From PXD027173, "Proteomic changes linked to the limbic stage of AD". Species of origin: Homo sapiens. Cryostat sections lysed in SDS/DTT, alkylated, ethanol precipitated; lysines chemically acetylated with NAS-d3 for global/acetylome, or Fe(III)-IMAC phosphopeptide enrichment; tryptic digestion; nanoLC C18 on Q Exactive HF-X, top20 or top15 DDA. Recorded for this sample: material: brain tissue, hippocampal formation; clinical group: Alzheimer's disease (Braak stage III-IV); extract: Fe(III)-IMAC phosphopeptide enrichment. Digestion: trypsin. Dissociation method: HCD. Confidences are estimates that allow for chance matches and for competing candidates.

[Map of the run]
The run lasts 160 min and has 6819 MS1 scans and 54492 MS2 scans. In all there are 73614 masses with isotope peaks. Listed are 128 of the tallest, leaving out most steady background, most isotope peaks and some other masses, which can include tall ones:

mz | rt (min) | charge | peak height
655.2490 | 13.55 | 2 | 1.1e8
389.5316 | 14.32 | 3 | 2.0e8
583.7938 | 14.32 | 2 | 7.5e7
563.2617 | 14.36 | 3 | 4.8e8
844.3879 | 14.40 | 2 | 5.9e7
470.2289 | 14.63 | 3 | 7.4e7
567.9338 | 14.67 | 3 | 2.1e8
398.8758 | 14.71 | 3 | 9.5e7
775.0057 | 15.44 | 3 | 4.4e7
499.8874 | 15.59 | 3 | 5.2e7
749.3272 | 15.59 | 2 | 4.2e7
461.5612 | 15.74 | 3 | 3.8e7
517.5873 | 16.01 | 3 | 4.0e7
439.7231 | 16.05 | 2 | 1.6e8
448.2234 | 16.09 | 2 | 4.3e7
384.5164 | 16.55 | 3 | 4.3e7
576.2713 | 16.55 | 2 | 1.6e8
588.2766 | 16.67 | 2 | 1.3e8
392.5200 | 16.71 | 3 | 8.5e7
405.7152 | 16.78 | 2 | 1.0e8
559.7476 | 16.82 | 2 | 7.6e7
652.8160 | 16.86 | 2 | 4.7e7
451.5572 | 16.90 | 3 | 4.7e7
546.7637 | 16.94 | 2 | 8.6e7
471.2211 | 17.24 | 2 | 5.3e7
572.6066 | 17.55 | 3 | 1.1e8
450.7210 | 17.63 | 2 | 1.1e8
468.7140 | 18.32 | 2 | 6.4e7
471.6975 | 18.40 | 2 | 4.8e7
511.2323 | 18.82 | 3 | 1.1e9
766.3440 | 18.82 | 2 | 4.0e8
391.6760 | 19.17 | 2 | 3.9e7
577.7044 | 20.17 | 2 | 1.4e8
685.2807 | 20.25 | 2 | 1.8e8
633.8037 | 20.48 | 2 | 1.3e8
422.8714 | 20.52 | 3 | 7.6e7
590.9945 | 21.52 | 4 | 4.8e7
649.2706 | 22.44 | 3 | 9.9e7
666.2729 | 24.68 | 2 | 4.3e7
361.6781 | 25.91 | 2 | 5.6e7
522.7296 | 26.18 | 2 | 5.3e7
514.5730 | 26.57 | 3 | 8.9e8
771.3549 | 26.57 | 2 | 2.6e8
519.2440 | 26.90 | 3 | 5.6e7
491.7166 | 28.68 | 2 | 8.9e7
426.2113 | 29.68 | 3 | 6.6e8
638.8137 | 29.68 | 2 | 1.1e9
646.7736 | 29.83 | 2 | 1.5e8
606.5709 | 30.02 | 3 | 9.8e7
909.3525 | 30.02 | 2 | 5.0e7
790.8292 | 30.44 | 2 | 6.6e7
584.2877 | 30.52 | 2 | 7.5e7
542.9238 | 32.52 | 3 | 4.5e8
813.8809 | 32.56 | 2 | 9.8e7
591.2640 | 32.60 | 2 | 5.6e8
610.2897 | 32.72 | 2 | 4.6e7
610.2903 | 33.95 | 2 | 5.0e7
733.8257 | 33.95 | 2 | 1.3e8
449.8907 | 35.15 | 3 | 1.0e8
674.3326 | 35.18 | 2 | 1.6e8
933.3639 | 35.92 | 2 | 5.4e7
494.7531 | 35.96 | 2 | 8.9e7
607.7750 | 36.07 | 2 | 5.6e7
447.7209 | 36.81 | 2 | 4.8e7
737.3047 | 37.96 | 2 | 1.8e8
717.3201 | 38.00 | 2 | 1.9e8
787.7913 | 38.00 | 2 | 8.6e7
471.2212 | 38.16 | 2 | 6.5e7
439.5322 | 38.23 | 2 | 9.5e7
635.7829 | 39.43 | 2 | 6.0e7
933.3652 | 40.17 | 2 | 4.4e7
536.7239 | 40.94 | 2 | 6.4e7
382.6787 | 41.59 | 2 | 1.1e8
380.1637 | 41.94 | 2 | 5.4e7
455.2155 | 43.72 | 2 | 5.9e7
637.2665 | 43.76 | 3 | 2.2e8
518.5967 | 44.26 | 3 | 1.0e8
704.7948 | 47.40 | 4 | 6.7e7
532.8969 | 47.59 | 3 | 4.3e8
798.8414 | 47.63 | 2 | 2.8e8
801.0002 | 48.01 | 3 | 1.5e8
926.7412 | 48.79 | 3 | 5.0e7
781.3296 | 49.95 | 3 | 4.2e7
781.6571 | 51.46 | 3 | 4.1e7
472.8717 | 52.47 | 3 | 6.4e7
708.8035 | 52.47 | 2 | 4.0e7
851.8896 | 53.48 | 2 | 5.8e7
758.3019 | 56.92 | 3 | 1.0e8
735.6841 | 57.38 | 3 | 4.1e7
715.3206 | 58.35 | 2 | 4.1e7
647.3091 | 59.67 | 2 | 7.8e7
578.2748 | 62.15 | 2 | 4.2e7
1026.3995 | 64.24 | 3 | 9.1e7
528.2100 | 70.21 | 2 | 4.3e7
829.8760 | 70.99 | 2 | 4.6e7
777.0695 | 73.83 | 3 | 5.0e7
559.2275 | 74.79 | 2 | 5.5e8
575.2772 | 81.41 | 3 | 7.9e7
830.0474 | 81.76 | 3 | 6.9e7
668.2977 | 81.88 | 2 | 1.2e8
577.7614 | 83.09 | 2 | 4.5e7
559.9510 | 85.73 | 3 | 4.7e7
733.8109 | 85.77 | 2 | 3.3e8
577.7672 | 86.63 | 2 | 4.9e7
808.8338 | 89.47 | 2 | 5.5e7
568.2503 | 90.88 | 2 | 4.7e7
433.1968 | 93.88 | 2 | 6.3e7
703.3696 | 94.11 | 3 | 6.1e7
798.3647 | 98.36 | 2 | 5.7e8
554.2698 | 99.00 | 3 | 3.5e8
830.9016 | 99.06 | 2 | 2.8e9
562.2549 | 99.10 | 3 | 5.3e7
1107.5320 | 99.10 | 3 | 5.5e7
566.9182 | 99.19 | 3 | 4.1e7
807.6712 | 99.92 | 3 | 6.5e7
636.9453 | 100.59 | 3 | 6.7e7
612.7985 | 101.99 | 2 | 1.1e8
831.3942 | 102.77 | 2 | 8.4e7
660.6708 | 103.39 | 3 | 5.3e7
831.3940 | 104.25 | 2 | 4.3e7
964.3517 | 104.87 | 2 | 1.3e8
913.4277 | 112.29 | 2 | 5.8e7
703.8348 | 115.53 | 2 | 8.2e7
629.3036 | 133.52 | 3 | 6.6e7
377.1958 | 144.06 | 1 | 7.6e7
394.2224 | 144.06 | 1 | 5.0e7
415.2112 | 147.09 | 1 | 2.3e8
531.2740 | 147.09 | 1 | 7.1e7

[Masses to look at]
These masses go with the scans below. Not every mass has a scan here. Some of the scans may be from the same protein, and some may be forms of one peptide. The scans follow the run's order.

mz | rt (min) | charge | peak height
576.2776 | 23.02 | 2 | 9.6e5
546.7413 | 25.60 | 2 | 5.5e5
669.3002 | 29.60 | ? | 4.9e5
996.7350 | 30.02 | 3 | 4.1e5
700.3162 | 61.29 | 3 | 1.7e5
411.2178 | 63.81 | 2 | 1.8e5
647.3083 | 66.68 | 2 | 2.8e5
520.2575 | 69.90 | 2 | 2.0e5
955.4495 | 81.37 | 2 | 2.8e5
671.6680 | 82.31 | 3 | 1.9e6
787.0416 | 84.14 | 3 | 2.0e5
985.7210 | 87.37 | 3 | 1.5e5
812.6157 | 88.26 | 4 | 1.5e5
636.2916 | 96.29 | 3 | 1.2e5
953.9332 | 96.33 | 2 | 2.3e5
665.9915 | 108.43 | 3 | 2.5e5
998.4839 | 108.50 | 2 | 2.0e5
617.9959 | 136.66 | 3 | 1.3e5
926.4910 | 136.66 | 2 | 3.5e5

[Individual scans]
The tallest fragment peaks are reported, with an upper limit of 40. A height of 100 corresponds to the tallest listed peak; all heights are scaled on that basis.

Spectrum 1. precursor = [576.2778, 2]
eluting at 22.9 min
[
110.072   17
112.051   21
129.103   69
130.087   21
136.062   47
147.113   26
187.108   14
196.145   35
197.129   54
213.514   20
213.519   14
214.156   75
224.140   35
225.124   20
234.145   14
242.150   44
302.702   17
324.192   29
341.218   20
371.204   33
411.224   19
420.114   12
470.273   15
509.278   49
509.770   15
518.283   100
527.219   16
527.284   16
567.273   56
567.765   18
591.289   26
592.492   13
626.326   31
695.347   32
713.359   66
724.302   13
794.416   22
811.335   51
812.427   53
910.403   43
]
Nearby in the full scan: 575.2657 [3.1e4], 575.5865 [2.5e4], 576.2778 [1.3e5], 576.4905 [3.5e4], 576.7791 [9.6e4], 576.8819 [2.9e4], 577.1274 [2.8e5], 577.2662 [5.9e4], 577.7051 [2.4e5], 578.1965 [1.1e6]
Peaks accounted for: 110.072 immonium H | 129.103 y(1)-H2O | 130.087 y(1)-NH3 | 147.113 y(1) | 187.108 VS internal | 214.156 a(2) | 224.140 b(2)-H2O | 225.124 b(2)-NH3 | 234.145 y(2) | 242.150 b(2) | 324.192 b(3)-NH3 | 341.218 b(3) | 371.204 y(3) | 411.224 b(4)-NH3 | 470.273 y(4) | 527.284 precursor-H3PO4(2+) | 567.273 precursor-H2O(2+) | 567.765 precursor-NH3(2+) | 626.326 y(6)-H3PO4 | 713.359 y(7)-H3PO4 | 724.302 y(6) | 811.335 y(7) | 812.427 y(8)-H3PO4 | 910.403 y(8)
Best match: QLVSSS(+79.97)VHSK [likely]; or QLVSS(+79.97)SVHSK [long shot]
The site of the modification is ambiguous.

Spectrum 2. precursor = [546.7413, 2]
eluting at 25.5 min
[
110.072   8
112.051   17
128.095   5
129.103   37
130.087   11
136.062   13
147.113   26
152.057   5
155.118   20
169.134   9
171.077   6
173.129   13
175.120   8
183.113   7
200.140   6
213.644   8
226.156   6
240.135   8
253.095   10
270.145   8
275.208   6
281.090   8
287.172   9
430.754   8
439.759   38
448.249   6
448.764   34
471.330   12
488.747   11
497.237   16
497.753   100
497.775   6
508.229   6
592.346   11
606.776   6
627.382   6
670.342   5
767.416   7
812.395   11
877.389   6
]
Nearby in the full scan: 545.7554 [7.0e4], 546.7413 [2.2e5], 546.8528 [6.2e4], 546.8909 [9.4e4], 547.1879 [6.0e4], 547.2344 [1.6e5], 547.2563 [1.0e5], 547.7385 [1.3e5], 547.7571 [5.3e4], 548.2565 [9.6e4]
Peaks accounted for: 129.103 y(1)-H2O | 130.087 y(1)-NH3 | 147.113 y(1) | 183.113 b(2)-H3PO4 | 253.095 a(2) | 270.145 b(3)-H3PO4 | 275.208 y(2) | 281.090 b(2) | 471.330 y(4) | 497.753 precursor-H3PO4(2+) | 627.382 y(6)-H3PO4 | 812.395 y(7)
Best match: S(+79.97)LSSS(+79.97)PVKK [toss-up]; or S(+79.97)LSS(+79.97)SPVKK [long shot]
The site of the modification is ambiguous.

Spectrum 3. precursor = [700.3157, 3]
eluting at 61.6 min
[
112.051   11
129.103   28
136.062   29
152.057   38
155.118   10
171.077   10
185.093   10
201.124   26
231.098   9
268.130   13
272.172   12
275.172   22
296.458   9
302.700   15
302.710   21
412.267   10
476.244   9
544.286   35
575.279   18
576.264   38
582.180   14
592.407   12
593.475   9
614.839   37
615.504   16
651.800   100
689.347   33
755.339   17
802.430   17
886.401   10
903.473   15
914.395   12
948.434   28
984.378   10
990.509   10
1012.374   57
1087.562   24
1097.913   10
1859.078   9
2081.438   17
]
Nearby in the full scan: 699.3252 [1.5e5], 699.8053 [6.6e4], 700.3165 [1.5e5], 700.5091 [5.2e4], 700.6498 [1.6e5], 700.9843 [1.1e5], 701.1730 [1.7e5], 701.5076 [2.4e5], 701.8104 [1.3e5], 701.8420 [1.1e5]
Peaks accounted for: 129.103 y(1)-H2O | 171.077 b(2)-H3PO4 | 275.172 y(2) | 544.286 y(10)(2+) | 576.264 y(5) | 689.347 y(6) | 802.430 y(7) | 903.473 y(8) | 914.395 b(9)-H3PO4 | 984.378 a(9) | 990.509 y(9) | 1012.374 b(9) | 1087.562 y(10)
Best match: S(+79.97)TDRSQEGAPSTLLADDQK [toss-up]; or ST(+79.97)DRSQEGAPSTLLADDQK [long shot]; or STDRS(+79.97)QEGAPSTLLADDQK [long shot]
The site of the modification is ambiguous.

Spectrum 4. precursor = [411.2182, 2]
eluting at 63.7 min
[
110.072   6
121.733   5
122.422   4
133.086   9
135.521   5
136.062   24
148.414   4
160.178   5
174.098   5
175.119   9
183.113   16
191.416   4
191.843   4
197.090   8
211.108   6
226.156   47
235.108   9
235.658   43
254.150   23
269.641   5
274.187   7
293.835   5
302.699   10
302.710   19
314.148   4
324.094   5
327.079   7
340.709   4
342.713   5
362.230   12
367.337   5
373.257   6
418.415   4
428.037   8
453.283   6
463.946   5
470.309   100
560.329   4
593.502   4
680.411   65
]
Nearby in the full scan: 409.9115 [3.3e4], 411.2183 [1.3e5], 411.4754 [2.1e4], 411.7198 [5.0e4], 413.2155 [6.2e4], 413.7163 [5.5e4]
Peaks accounted for: 175.119 y(1) | 235.658 y(4)(2+) | 254.150 b(3)-H3PO4 | 274.187 y(2) | 362.230 precursor-H3PO4(2+) | 373.257 y(3) | 453.283 y(4)-NH3 | 470.309 y(4)
Best match: AS(+79.97)LPVVR [very likely]

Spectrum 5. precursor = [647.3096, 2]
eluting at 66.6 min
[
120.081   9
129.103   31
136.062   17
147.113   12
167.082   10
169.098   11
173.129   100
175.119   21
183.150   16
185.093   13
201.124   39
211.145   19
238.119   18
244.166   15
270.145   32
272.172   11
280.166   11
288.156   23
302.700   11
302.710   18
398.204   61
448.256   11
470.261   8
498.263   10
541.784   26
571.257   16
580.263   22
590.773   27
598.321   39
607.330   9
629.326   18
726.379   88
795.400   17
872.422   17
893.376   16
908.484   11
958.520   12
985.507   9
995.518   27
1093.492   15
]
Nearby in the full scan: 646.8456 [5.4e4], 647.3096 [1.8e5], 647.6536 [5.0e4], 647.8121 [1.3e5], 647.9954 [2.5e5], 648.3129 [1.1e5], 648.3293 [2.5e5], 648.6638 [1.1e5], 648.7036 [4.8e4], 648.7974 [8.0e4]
Peaks accounted for: 129.103 y(1)-H2O | 147.113 y(1) | 173.129 a(2) | 201.124 b(2) | 270.145 b(3)-H2O | 288.156 b(3) | 398.204 y(7)-H3PO4(2+) | 470.261 b(5)-H3PO4 | 498.263 y(9)-H3PO4(2+) | 598.321 precursor-H3PO4(2+) | 629.326 y(5) | 726.379 y(6) | 795.400 y(7)-H3PO4 | 893.376 y(7) | 908.484 y(8)-H3PO4 | 995.518 y(9)-H3PO4 | 1093.492 y(9)
Best match: SISLS(+79.97)PPEQQK [near certain]

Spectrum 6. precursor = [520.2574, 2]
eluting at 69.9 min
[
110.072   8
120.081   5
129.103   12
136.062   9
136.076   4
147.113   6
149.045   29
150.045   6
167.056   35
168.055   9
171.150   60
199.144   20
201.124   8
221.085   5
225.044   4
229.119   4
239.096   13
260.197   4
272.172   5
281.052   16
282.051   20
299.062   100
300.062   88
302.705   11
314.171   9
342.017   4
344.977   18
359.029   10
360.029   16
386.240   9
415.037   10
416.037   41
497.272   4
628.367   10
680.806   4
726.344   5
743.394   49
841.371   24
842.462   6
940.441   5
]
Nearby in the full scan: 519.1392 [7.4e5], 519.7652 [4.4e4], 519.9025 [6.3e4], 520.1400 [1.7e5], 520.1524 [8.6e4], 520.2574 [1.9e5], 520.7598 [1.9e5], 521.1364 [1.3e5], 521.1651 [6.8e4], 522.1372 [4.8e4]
Peaks accounted for: 129.103 y(1)-H2O | 147.113 y(1) | 171.150 a(2) | 199.144 b(2) | 260.197 y(2) | 314.171 b(3) | 386.240 y(4)-H3PO4 | 628.367 y(6)-H3PO4 | 726.344 y(6) | 743.394 y(7)-H3PO4 | 841.371 y(7) | 842.462 y(8)-H3PO4 | 940.441 y(8)
Best match: VVDLEGS(+79.97)LK [near certain]

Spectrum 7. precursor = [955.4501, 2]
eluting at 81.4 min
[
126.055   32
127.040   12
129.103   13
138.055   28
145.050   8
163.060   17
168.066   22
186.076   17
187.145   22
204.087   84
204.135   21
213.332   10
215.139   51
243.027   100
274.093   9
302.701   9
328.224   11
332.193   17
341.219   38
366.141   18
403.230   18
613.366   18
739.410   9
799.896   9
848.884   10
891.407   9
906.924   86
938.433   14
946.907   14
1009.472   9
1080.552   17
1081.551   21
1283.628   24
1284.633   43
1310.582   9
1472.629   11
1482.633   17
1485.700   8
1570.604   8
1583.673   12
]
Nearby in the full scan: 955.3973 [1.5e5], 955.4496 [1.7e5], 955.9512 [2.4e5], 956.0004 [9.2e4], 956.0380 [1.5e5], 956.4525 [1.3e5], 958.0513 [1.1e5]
Peaks accounted for: 129.103 y(1)-H2O | 187.145 a(2) | 204.135 y(2) | 215.139 b(2) | 328.224 b(3) | 332.193 y(3) | 403.230 y(4) | 613.366 y(6) | 739.410 y(8)-H3PO4 | 938.433 y(9) | 1009.472 y(10)
Best match: TLLTGDGGGEATGS(+79.97)PLAQGK [very likely]

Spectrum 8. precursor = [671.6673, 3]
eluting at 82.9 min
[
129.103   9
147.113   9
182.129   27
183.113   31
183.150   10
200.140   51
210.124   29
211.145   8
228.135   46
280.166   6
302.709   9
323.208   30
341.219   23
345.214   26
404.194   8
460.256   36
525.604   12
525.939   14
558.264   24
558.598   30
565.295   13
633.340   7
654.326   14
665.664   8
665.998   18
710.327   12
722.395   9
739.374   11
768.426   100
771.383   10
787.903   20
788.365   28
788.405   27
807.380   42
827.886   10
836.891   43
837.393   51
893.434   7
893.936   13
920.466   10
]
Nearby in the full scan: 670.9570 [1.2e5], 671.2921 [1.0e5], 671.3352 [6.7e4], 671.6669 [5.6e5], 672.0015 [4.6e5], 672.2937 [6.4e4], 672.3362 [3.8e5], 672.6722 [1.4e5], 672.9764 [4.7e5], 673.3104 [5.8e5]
Peaks accounted for: 129.103 y(1)-H2O | 147.113 y(1) | 183.150 LP-CO internal | 200.140 a(2) | 210.124 b(2)-H2O | 211.145 LP internal | 228.135 b(2) | 323.208 b(3)-H2O | 341.219 b(3) | 345.214 y(3) | 558.264 y(15)(3+) | 558.598 y(15)(3+) iso1 | 665.664 precursor-H2O(3+) | 665.998 precursor-NH3(3+) | 739.374 y(14)-H3PO4(2+) | 768.426 y(7) | 787.903 y(15)-H3PO4(2+) | 788.365 y(14)(2+) | 788.405 y(15)-H3PO4(2+) iso1 | 827.886 y(15)-H2O(2+) | 836.891 y(15)(2+) | 837.393 y(15)(2+) iso1 | 893.434 y(16)(2+) | 893.936 y(16)(2+) iso1
Best match: QVLPPGTSHFT(+79.97)PPQTPTK [likely]; or QVLPPGTS(+79.97)HFTPPQTPTK [long shot]; or QVLPPGT(+79.97)SHFTPPQTPTK [long shot]
The site of the modification is ambiguous.

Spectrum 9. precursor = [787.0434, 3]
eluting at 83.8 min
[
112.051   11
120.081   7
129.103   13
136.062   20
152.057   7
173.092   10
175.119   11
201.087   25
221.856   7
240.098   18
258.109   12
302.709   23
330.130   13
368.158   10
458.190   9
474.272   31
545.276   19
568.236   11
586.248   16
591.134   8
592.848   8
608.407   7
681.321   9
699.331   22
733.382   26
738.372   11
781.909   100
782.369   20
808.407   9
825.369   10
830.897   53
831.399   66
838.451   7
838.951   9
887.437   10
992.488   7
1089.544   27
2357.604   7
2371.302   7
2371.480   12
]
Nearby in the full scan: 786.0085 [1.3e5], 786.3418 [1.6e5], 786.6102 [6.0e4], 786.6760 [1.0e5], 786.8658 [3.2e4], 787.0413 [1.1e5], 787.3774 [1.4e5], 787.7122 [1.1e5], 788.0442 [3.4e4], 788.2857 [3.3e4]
Peaks accounted for: 173.092 a(2) | 175.119 y(1) | 201.087 b(2) | 240.098 EQ-H2O internal | 258.109 EQ internal | 330.130 b(3) | 458.190 b(4) | 545.276 y(10)(2+) | 568.236 b(5)-H2O | 586.248 b(5) | 681.321 b(6)-H2O | 699.331 b(6) | 733.382 y(14)-H3PO4(2+) | 781.909 y(15)-H3PO4(2+) | 782.369 y(14)(2+) | 808.407 y(7) | 830.897 y(15)(2+) | 831.399 y(15)(2+) iso1 | 838.451 y(16)-H3PO4(2+) | 838.951 y(16)-H3PO4(2+) iso1 | 887.437 y(16)(2+) | 992.488 y(9) | 1089.544 y(10)
Best match: AEEQQLPPPLS(+79.97)PPSPSTPNHR [near certain]

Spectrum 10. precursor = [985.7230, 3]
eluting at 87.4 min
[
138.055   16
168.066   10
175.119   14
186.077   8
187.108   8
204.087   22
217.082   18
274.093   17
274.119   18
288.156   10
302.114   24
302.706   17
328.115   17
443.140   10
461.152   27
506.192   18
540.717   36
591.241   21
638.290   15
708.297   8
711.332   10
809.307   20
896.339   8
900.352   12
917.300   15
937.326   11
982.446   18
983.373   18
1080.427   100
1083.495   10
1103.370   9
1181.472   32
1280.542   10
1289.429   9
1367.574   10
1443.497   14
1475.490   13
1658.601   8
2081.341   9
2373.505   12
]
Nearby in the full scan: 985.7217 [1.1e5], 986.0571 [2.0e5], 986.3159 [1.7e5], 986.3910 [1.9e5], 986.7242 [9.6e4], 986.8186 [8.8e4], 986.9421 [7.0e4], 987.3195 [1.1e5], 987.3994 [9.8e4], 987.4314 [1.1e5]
Peaks accounted for: 187.108 SV internal | 217.082 b(2) | 288.156 SVT internal | 328.115 b(3)-H2O | 443.140 b(4)-H2O | 461.152 b(4) | 540.717 y(10)(2+) | 591.241 y(11)(2+) | 711.332 y(7)-H3PO4 | 809.307 y(7) | 896.339 y(8) | 917.300 b(8) | 982.446 y(10)-H3PO4 | 983.373 y(9) | 1080.427 y(10) | 1083.495 y(11)-H3PO4 | 1103.370 b(10) | 1181.472 y(11) | 1280.542 y(12) | 1289.429 b(12) | 1367.574 y(13) | 1475.490 b(14)
Best match: DTEDPDDEGEGEEGLSVTPSSPEGDS(+79.97)PK [very likely]

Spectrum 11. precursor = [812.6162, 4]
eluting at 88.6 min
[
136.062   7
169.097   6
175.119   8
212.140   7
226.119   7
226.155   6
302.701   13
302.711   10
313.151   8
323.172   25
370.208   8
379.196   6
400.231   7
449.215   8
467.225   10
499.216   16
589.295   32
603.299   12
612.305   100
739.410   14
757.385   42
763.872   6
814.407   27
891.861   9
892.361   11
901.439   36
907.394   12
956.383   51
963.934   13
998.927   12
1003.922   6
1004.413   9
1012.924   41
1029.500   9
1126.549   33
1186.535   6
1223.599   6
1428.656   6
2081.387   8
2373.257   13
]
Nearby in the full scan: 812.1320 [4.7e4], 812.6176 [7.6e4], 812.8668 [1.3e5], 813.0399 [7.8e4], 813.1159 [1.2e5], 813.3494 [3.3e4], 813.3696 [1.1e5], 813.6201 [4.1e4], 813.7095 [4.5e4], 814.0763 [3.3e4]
Peaks accounted for: 169.097 PA internal | 175.119 y(1) | 226.119 PQ internal | 313.151 PQS internal | 323.172 PPQ internal | 379.196 y(7)(2+) | 467.225 PPQSG internal | 499.216 b(5)-H3PO4 | 589.295 y(5) | 603.299 y(12)-H2O(2+) | 612.305 y(12)(2+) | 757.385 y(7) | 814.407 y(8) | 891.861 b(15)(2+) | 892.361 b(15)(2+) iso1 | 901.439 y(9) | 907.394 b(16)-H3PO4(2+) | 956.383 b(16)(2+) | 963.934 b(17)-H3PO4(2+) | 1003.922 b(17)-H2O(2+) | 1004.413 b(17)-NH3(2+) | 1012.924 b(17)(2+) | 1029.500 y(10) | 1126.549 y(11) | 1223.599 y(12)
Best match: TGEQT(+79.97)PPHEHIC(+57.02)LSDELPPQSGPAPTTDR [likely]; or T(+79.97)GEQTPPHEHIC(+57.02)LSDELPPQSGPAPTTDR [long shot]
The site of the modification is ambiguous.

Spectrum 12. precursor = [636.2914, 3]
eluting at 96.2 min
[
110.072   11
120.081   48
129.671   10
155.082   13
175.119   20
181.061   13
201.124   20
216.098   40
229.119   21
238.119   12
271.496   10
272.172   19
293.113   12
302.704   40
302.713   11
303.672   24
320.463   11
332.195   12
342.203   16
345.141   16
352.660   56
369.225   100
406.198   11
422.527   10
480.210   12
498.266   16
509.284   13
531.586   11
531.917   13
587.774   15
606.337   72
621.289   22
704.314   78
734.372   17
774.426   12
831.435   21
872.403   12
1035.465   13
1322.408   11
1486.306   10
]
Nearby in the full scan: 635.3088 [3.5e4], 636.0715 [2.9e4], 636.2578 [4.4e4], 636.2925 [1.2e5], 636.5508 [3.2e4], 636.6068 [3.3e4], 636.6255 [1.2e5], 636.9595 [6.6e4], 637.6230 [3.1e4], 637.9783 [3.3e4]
Peaks accounted for: 155.082 GP internal | 175.119 y(1) | 201.124 LD-CO internal | 216.098 b(2) | 229.119 LD internal | 272.172 y(2) | 293.113 EY internal | 303.672 y(6)-H3PO4(2+) | 342.203 LLD internal | 345.141 b(3) | 352.660 y(6)(2+) | 369.225 y(3) | 406.198 EYL internal | 509.284 y(5)-H3PO4 | 606.337 y(6)-H3PO4 | 621.289 b(5) | 704.314 y(6) | 734.372 b(6) | 774.426 y(8)-H3PO4 | 872.403 y(8) | 1035.465 b(9)
Best match: SQEYLLDEGPAPGT(+79.97)PPR [near certain]

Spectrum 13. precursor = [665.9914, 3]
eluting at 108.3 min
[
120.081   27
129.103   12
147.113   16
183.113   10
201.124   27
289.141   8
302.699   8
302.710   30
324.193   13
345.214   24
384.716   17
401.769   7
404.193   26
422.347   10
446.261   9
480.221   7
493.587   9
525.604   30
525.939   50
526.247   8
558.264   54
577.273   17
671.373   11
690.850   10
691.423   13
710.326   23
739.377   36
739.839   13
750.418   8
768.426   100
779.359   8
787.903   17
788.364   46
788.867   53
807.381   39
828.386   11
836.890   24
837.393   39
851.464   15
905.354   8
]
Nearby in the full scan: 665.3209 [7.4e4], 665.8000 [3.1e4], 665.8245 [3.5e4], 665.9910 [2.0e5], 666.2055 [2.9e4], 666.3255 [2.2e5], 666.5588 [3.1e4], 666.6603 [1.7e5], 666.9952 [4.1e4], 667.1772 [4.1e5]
Peaks accounted for: 120.081 immonium F | 129.103 y(1)-H2O | 147.113 y(1) | 183.113 a(2) | 324.193 b(3) | 345.214 y(3) | 384.716 y(7)(2+) | 446.261 y(4) | 480.221 PGTSH internal | 558.264 y(15)(3+) | 577.273 PPGTSH internal | 671.373 y(6) | 690.850 y(13)-H3PO4(2+) | 739.377 y(14)-H3PO4(2+) | 739.839 y(13)(2+) | 750.418 y(7)-H2O | 768.426 y(7) | 779.359 y(14)-H2O(2+) | 787.903 y(15)-H3PO4(2+) | 788.364 y(14)(2+) | 788.867 y(14)(2+) iso1 | 828.386 y(15)-NH3(2+) | 836.890 y(15)(2+) | 837.393 y(15)(2+) iso1 | 851.464 y(8)-H3PO4
Best match: (-17.03)-QVLPPGTSHFT(+79.97)PPQTPTK [very likely]

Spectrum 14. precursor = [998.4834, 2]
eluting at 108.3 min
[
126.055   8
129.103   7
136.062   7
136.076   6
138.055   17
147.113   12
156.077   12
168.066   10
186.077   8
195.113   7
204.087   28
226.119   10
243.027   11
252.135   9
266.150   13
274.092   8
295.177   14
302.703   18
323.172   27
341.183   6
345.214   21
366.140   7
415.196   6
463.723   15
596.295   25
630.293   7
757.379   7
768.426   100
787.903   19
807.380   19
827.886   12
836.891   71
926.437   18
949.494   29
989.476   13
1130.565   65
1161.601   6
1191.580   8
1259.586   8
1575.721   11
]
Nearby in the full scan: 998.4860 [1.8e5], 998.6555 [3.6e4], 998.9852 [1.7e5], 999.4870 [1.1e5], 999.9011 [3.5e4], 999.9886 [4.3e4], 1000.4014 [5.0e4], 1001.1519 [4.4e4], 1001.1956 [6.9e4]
Same neutral mass as scan 13, at another charge and at about the same time. Recurring here: scan 13's y(1), y(3), y(7) and y(15)(2+).
Peaks accounted for: 129.103 y(1)-H2O | 147.113 y(1) | 195.113 PP internal | 226.119 PQ internal | 252.135 PPG internal | 323.172 PPQ internal | 345.214 y(3) | 768.426 y(7) | 787.903 y(15)-H3PO4(2+) | 827.886 y(15)-H2O(2+) | 836.891 y(15)(2+) | 949.494 precursor-H3PO4(2+) | 989.476 precursor-H2O(2+) | 1130.565 b(11)-H3PO4 | 1575.721 y(14)
Best match: (-17.03)-QVLPPGTSHFT(+79.97)PPQTPTK [likely]; or (-17.03)-QVLPPGTS(+79.97)HFTPPQTPTK [long shot]; or (-17.03)-QVLPPGT(+79.97)SHFTPPQTPTK [long shot]
The site of the modification is ambiguous.

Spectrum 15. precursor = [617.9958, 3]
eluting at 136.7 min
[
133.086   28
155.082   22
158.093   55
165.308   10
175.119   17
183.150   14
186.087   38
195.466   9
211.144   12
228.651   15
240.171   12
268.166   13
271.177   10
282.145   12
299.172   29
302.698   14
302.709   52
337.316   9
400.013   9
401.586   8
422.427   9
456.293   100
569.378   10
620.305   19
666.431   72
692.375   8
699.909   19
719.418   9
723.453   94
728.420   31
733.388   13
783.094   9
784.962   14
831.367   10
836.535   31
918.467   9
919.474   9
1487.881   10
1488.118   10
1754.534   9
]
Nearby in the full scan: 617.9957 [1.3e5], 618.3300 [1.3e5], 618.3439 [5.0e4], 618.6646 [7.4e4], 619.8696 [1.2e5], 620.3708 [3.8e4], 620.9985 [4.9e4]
Peaks accounted for: 155.082 GP internal | 158.093 a(2) | 175.119 y(1) | 183.150 PL-CO internal | 186.087 b(2) | 211.144 PL internal | 228.651 y(4)(2+) | 268.166 LGP internal | 271.177 a(3) | 282.145 b(3)-NH3 | 299.172 b(3) | 456.293 y(4) | 569.378 y(5) | 666.431 y(6) | 692.375 b(8)-H3PO4 | 699.909 y(14)-H3PO4(2+) | 723.453 y(7) | 728.420 y(15)-H3PO4(2+) | 784.962 y(16)-H3PO4(2+) | 836.535 y(8) | 918.467 b(10)-H3PO4 | 919.474 b(10)-H3PO4 iso1
Best match: NALGPGLS(+79.97)PELGPLPALR [near certain]

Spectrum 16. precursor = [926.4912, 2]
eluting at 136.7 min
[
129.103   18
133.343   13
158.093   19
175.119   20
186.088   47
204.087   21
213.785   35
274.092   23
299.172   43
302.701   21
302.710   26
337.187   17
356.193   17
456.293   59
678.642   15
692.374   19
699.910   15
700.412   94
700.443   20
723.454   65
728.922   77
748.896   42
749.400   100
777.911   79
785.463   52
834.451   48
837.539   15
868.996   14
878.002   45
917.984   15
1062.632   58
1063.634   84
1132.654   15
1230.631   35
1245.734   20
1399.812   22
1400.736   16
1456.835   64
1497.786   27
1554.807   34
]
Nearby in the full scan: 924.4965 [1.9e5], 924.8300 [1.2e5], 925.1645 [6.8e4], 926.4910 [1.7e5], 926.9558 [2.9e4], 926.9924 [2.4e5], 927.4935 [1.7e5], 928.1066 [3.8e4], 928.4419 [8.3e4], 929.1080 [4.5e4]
Same neutral mass as scan 15, in a different charge state and at about the same time. The peaks in common include that scan's b(2), b(3), y(1), y(4) and y(7).
Peaks accounted for: 158.093 a(2) | 175.119 y(1) | 186.088 b(2) | 299.172 b(3) | 356.193 b(4) | 456.293 y(4) | 692.374 b(8)-H3PO4 | 699.910 y(14)-H3PO4(2+) | 723.454 y(7) | 748.896 y(14)(2+) | 917.984 precursor-NH3(2+) | 1062.632 y(10)
Best match: NALGPGLS(+79.97)PELGPLPALR [very likely]

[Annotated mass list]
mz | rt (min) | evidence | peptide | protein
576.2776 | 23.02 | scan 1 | QLVSSS(+79.97)VHSK (site uncertain) | CDC42EP4
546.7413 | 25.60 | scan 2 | S(+79.97)LSSS(+79.97)PVKK (site uncertain) | CDC42EP4
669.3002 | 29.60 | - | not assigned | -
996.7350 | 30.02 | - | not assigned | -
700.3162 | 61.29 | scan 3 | S(+79.97)TDRSQEGAPSTLLADDQK (site uncertain) | TTBK1
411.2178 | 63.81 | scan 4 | AS(+79.97)LPVVR | KIAA1217
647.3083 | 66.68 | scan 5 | SISLS(+79.97)PPEQQK | ACAP2
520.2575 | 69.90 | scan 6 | VVDLEGS(+79.97)LK | LRRC47
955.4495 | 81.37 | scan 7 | TLLTGDGGGEATGS(+79.97)PLAQGK | MPRIP
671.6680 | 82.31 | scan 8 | QVLPPGTSHFT(+79.97)PPQTPTK (site uncertain) | CASKIN1
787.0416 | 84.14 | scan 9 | AEEQQLPPPLS(+79.97)PPSPSTPNHR | MPRIP
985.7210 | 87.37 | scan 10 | DTEDPDDEGEGEEGLSVTPSSPEGDS(+79.97)PK | PPP1R3F
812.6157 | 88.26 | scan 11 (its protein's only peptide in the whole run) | TGEQT(+79.97)PPHEHIC(+57.02)LSDELPPQSGPAPTTDR (site uncertain) | MAPK8IP1 (rests on one peptide)
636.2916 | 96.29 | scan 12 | SQEYLLDEGPAPGT(+79.97)PPR | CASKIN1
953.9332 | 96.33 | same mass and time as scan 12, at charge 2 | SQEYLLDEGPAPGT(+79.97)PPR | CASKIN1
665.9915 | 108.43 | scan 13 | (-17.03)-QVLPPGTSHFT(+79.97)PPQTPTK | CASKIN1
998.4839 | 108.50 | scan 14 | (-17.03)-QVLPPGTSHFT(+79.97)PPQTPTK (site uncertain) | CASKIN1
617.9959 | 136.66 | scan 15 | NALGPGLS(+79.97)PELGPLPALR | LRRC47
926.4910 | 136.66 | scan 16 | NALGPGLS(+79.97)PELGPLPALR | LRRC47

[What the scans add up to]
- Scans 1 and 2: 2 peptides of Cdc42 effector protein 4 (CDC42EP4, Q9H3Q1). These scans cover residues 6-15 and 138-146 of its 356 residues.
- Scans 6, 15 and 16: 2 peptides of Leucine-rich repeat-containing protein 47 (LRRC47, Q8N1G4). These scans cover residues 85-102 and 555-563 of its 583 residues.
- Scans 7 and 9: 2 peptides of Myosin phosphatase Rho-interacting protein (MPRIP, Q6WCQ1). These scans cover residues 279-299 and 878-897 of its 1025 residues.
- Scans 8, 12, 13 and 14: 2 peptides of Caskin-1 (CASKIN1, Q8WXD9). These scans cover residues 724-740 and 765-782 of its 1431 residues.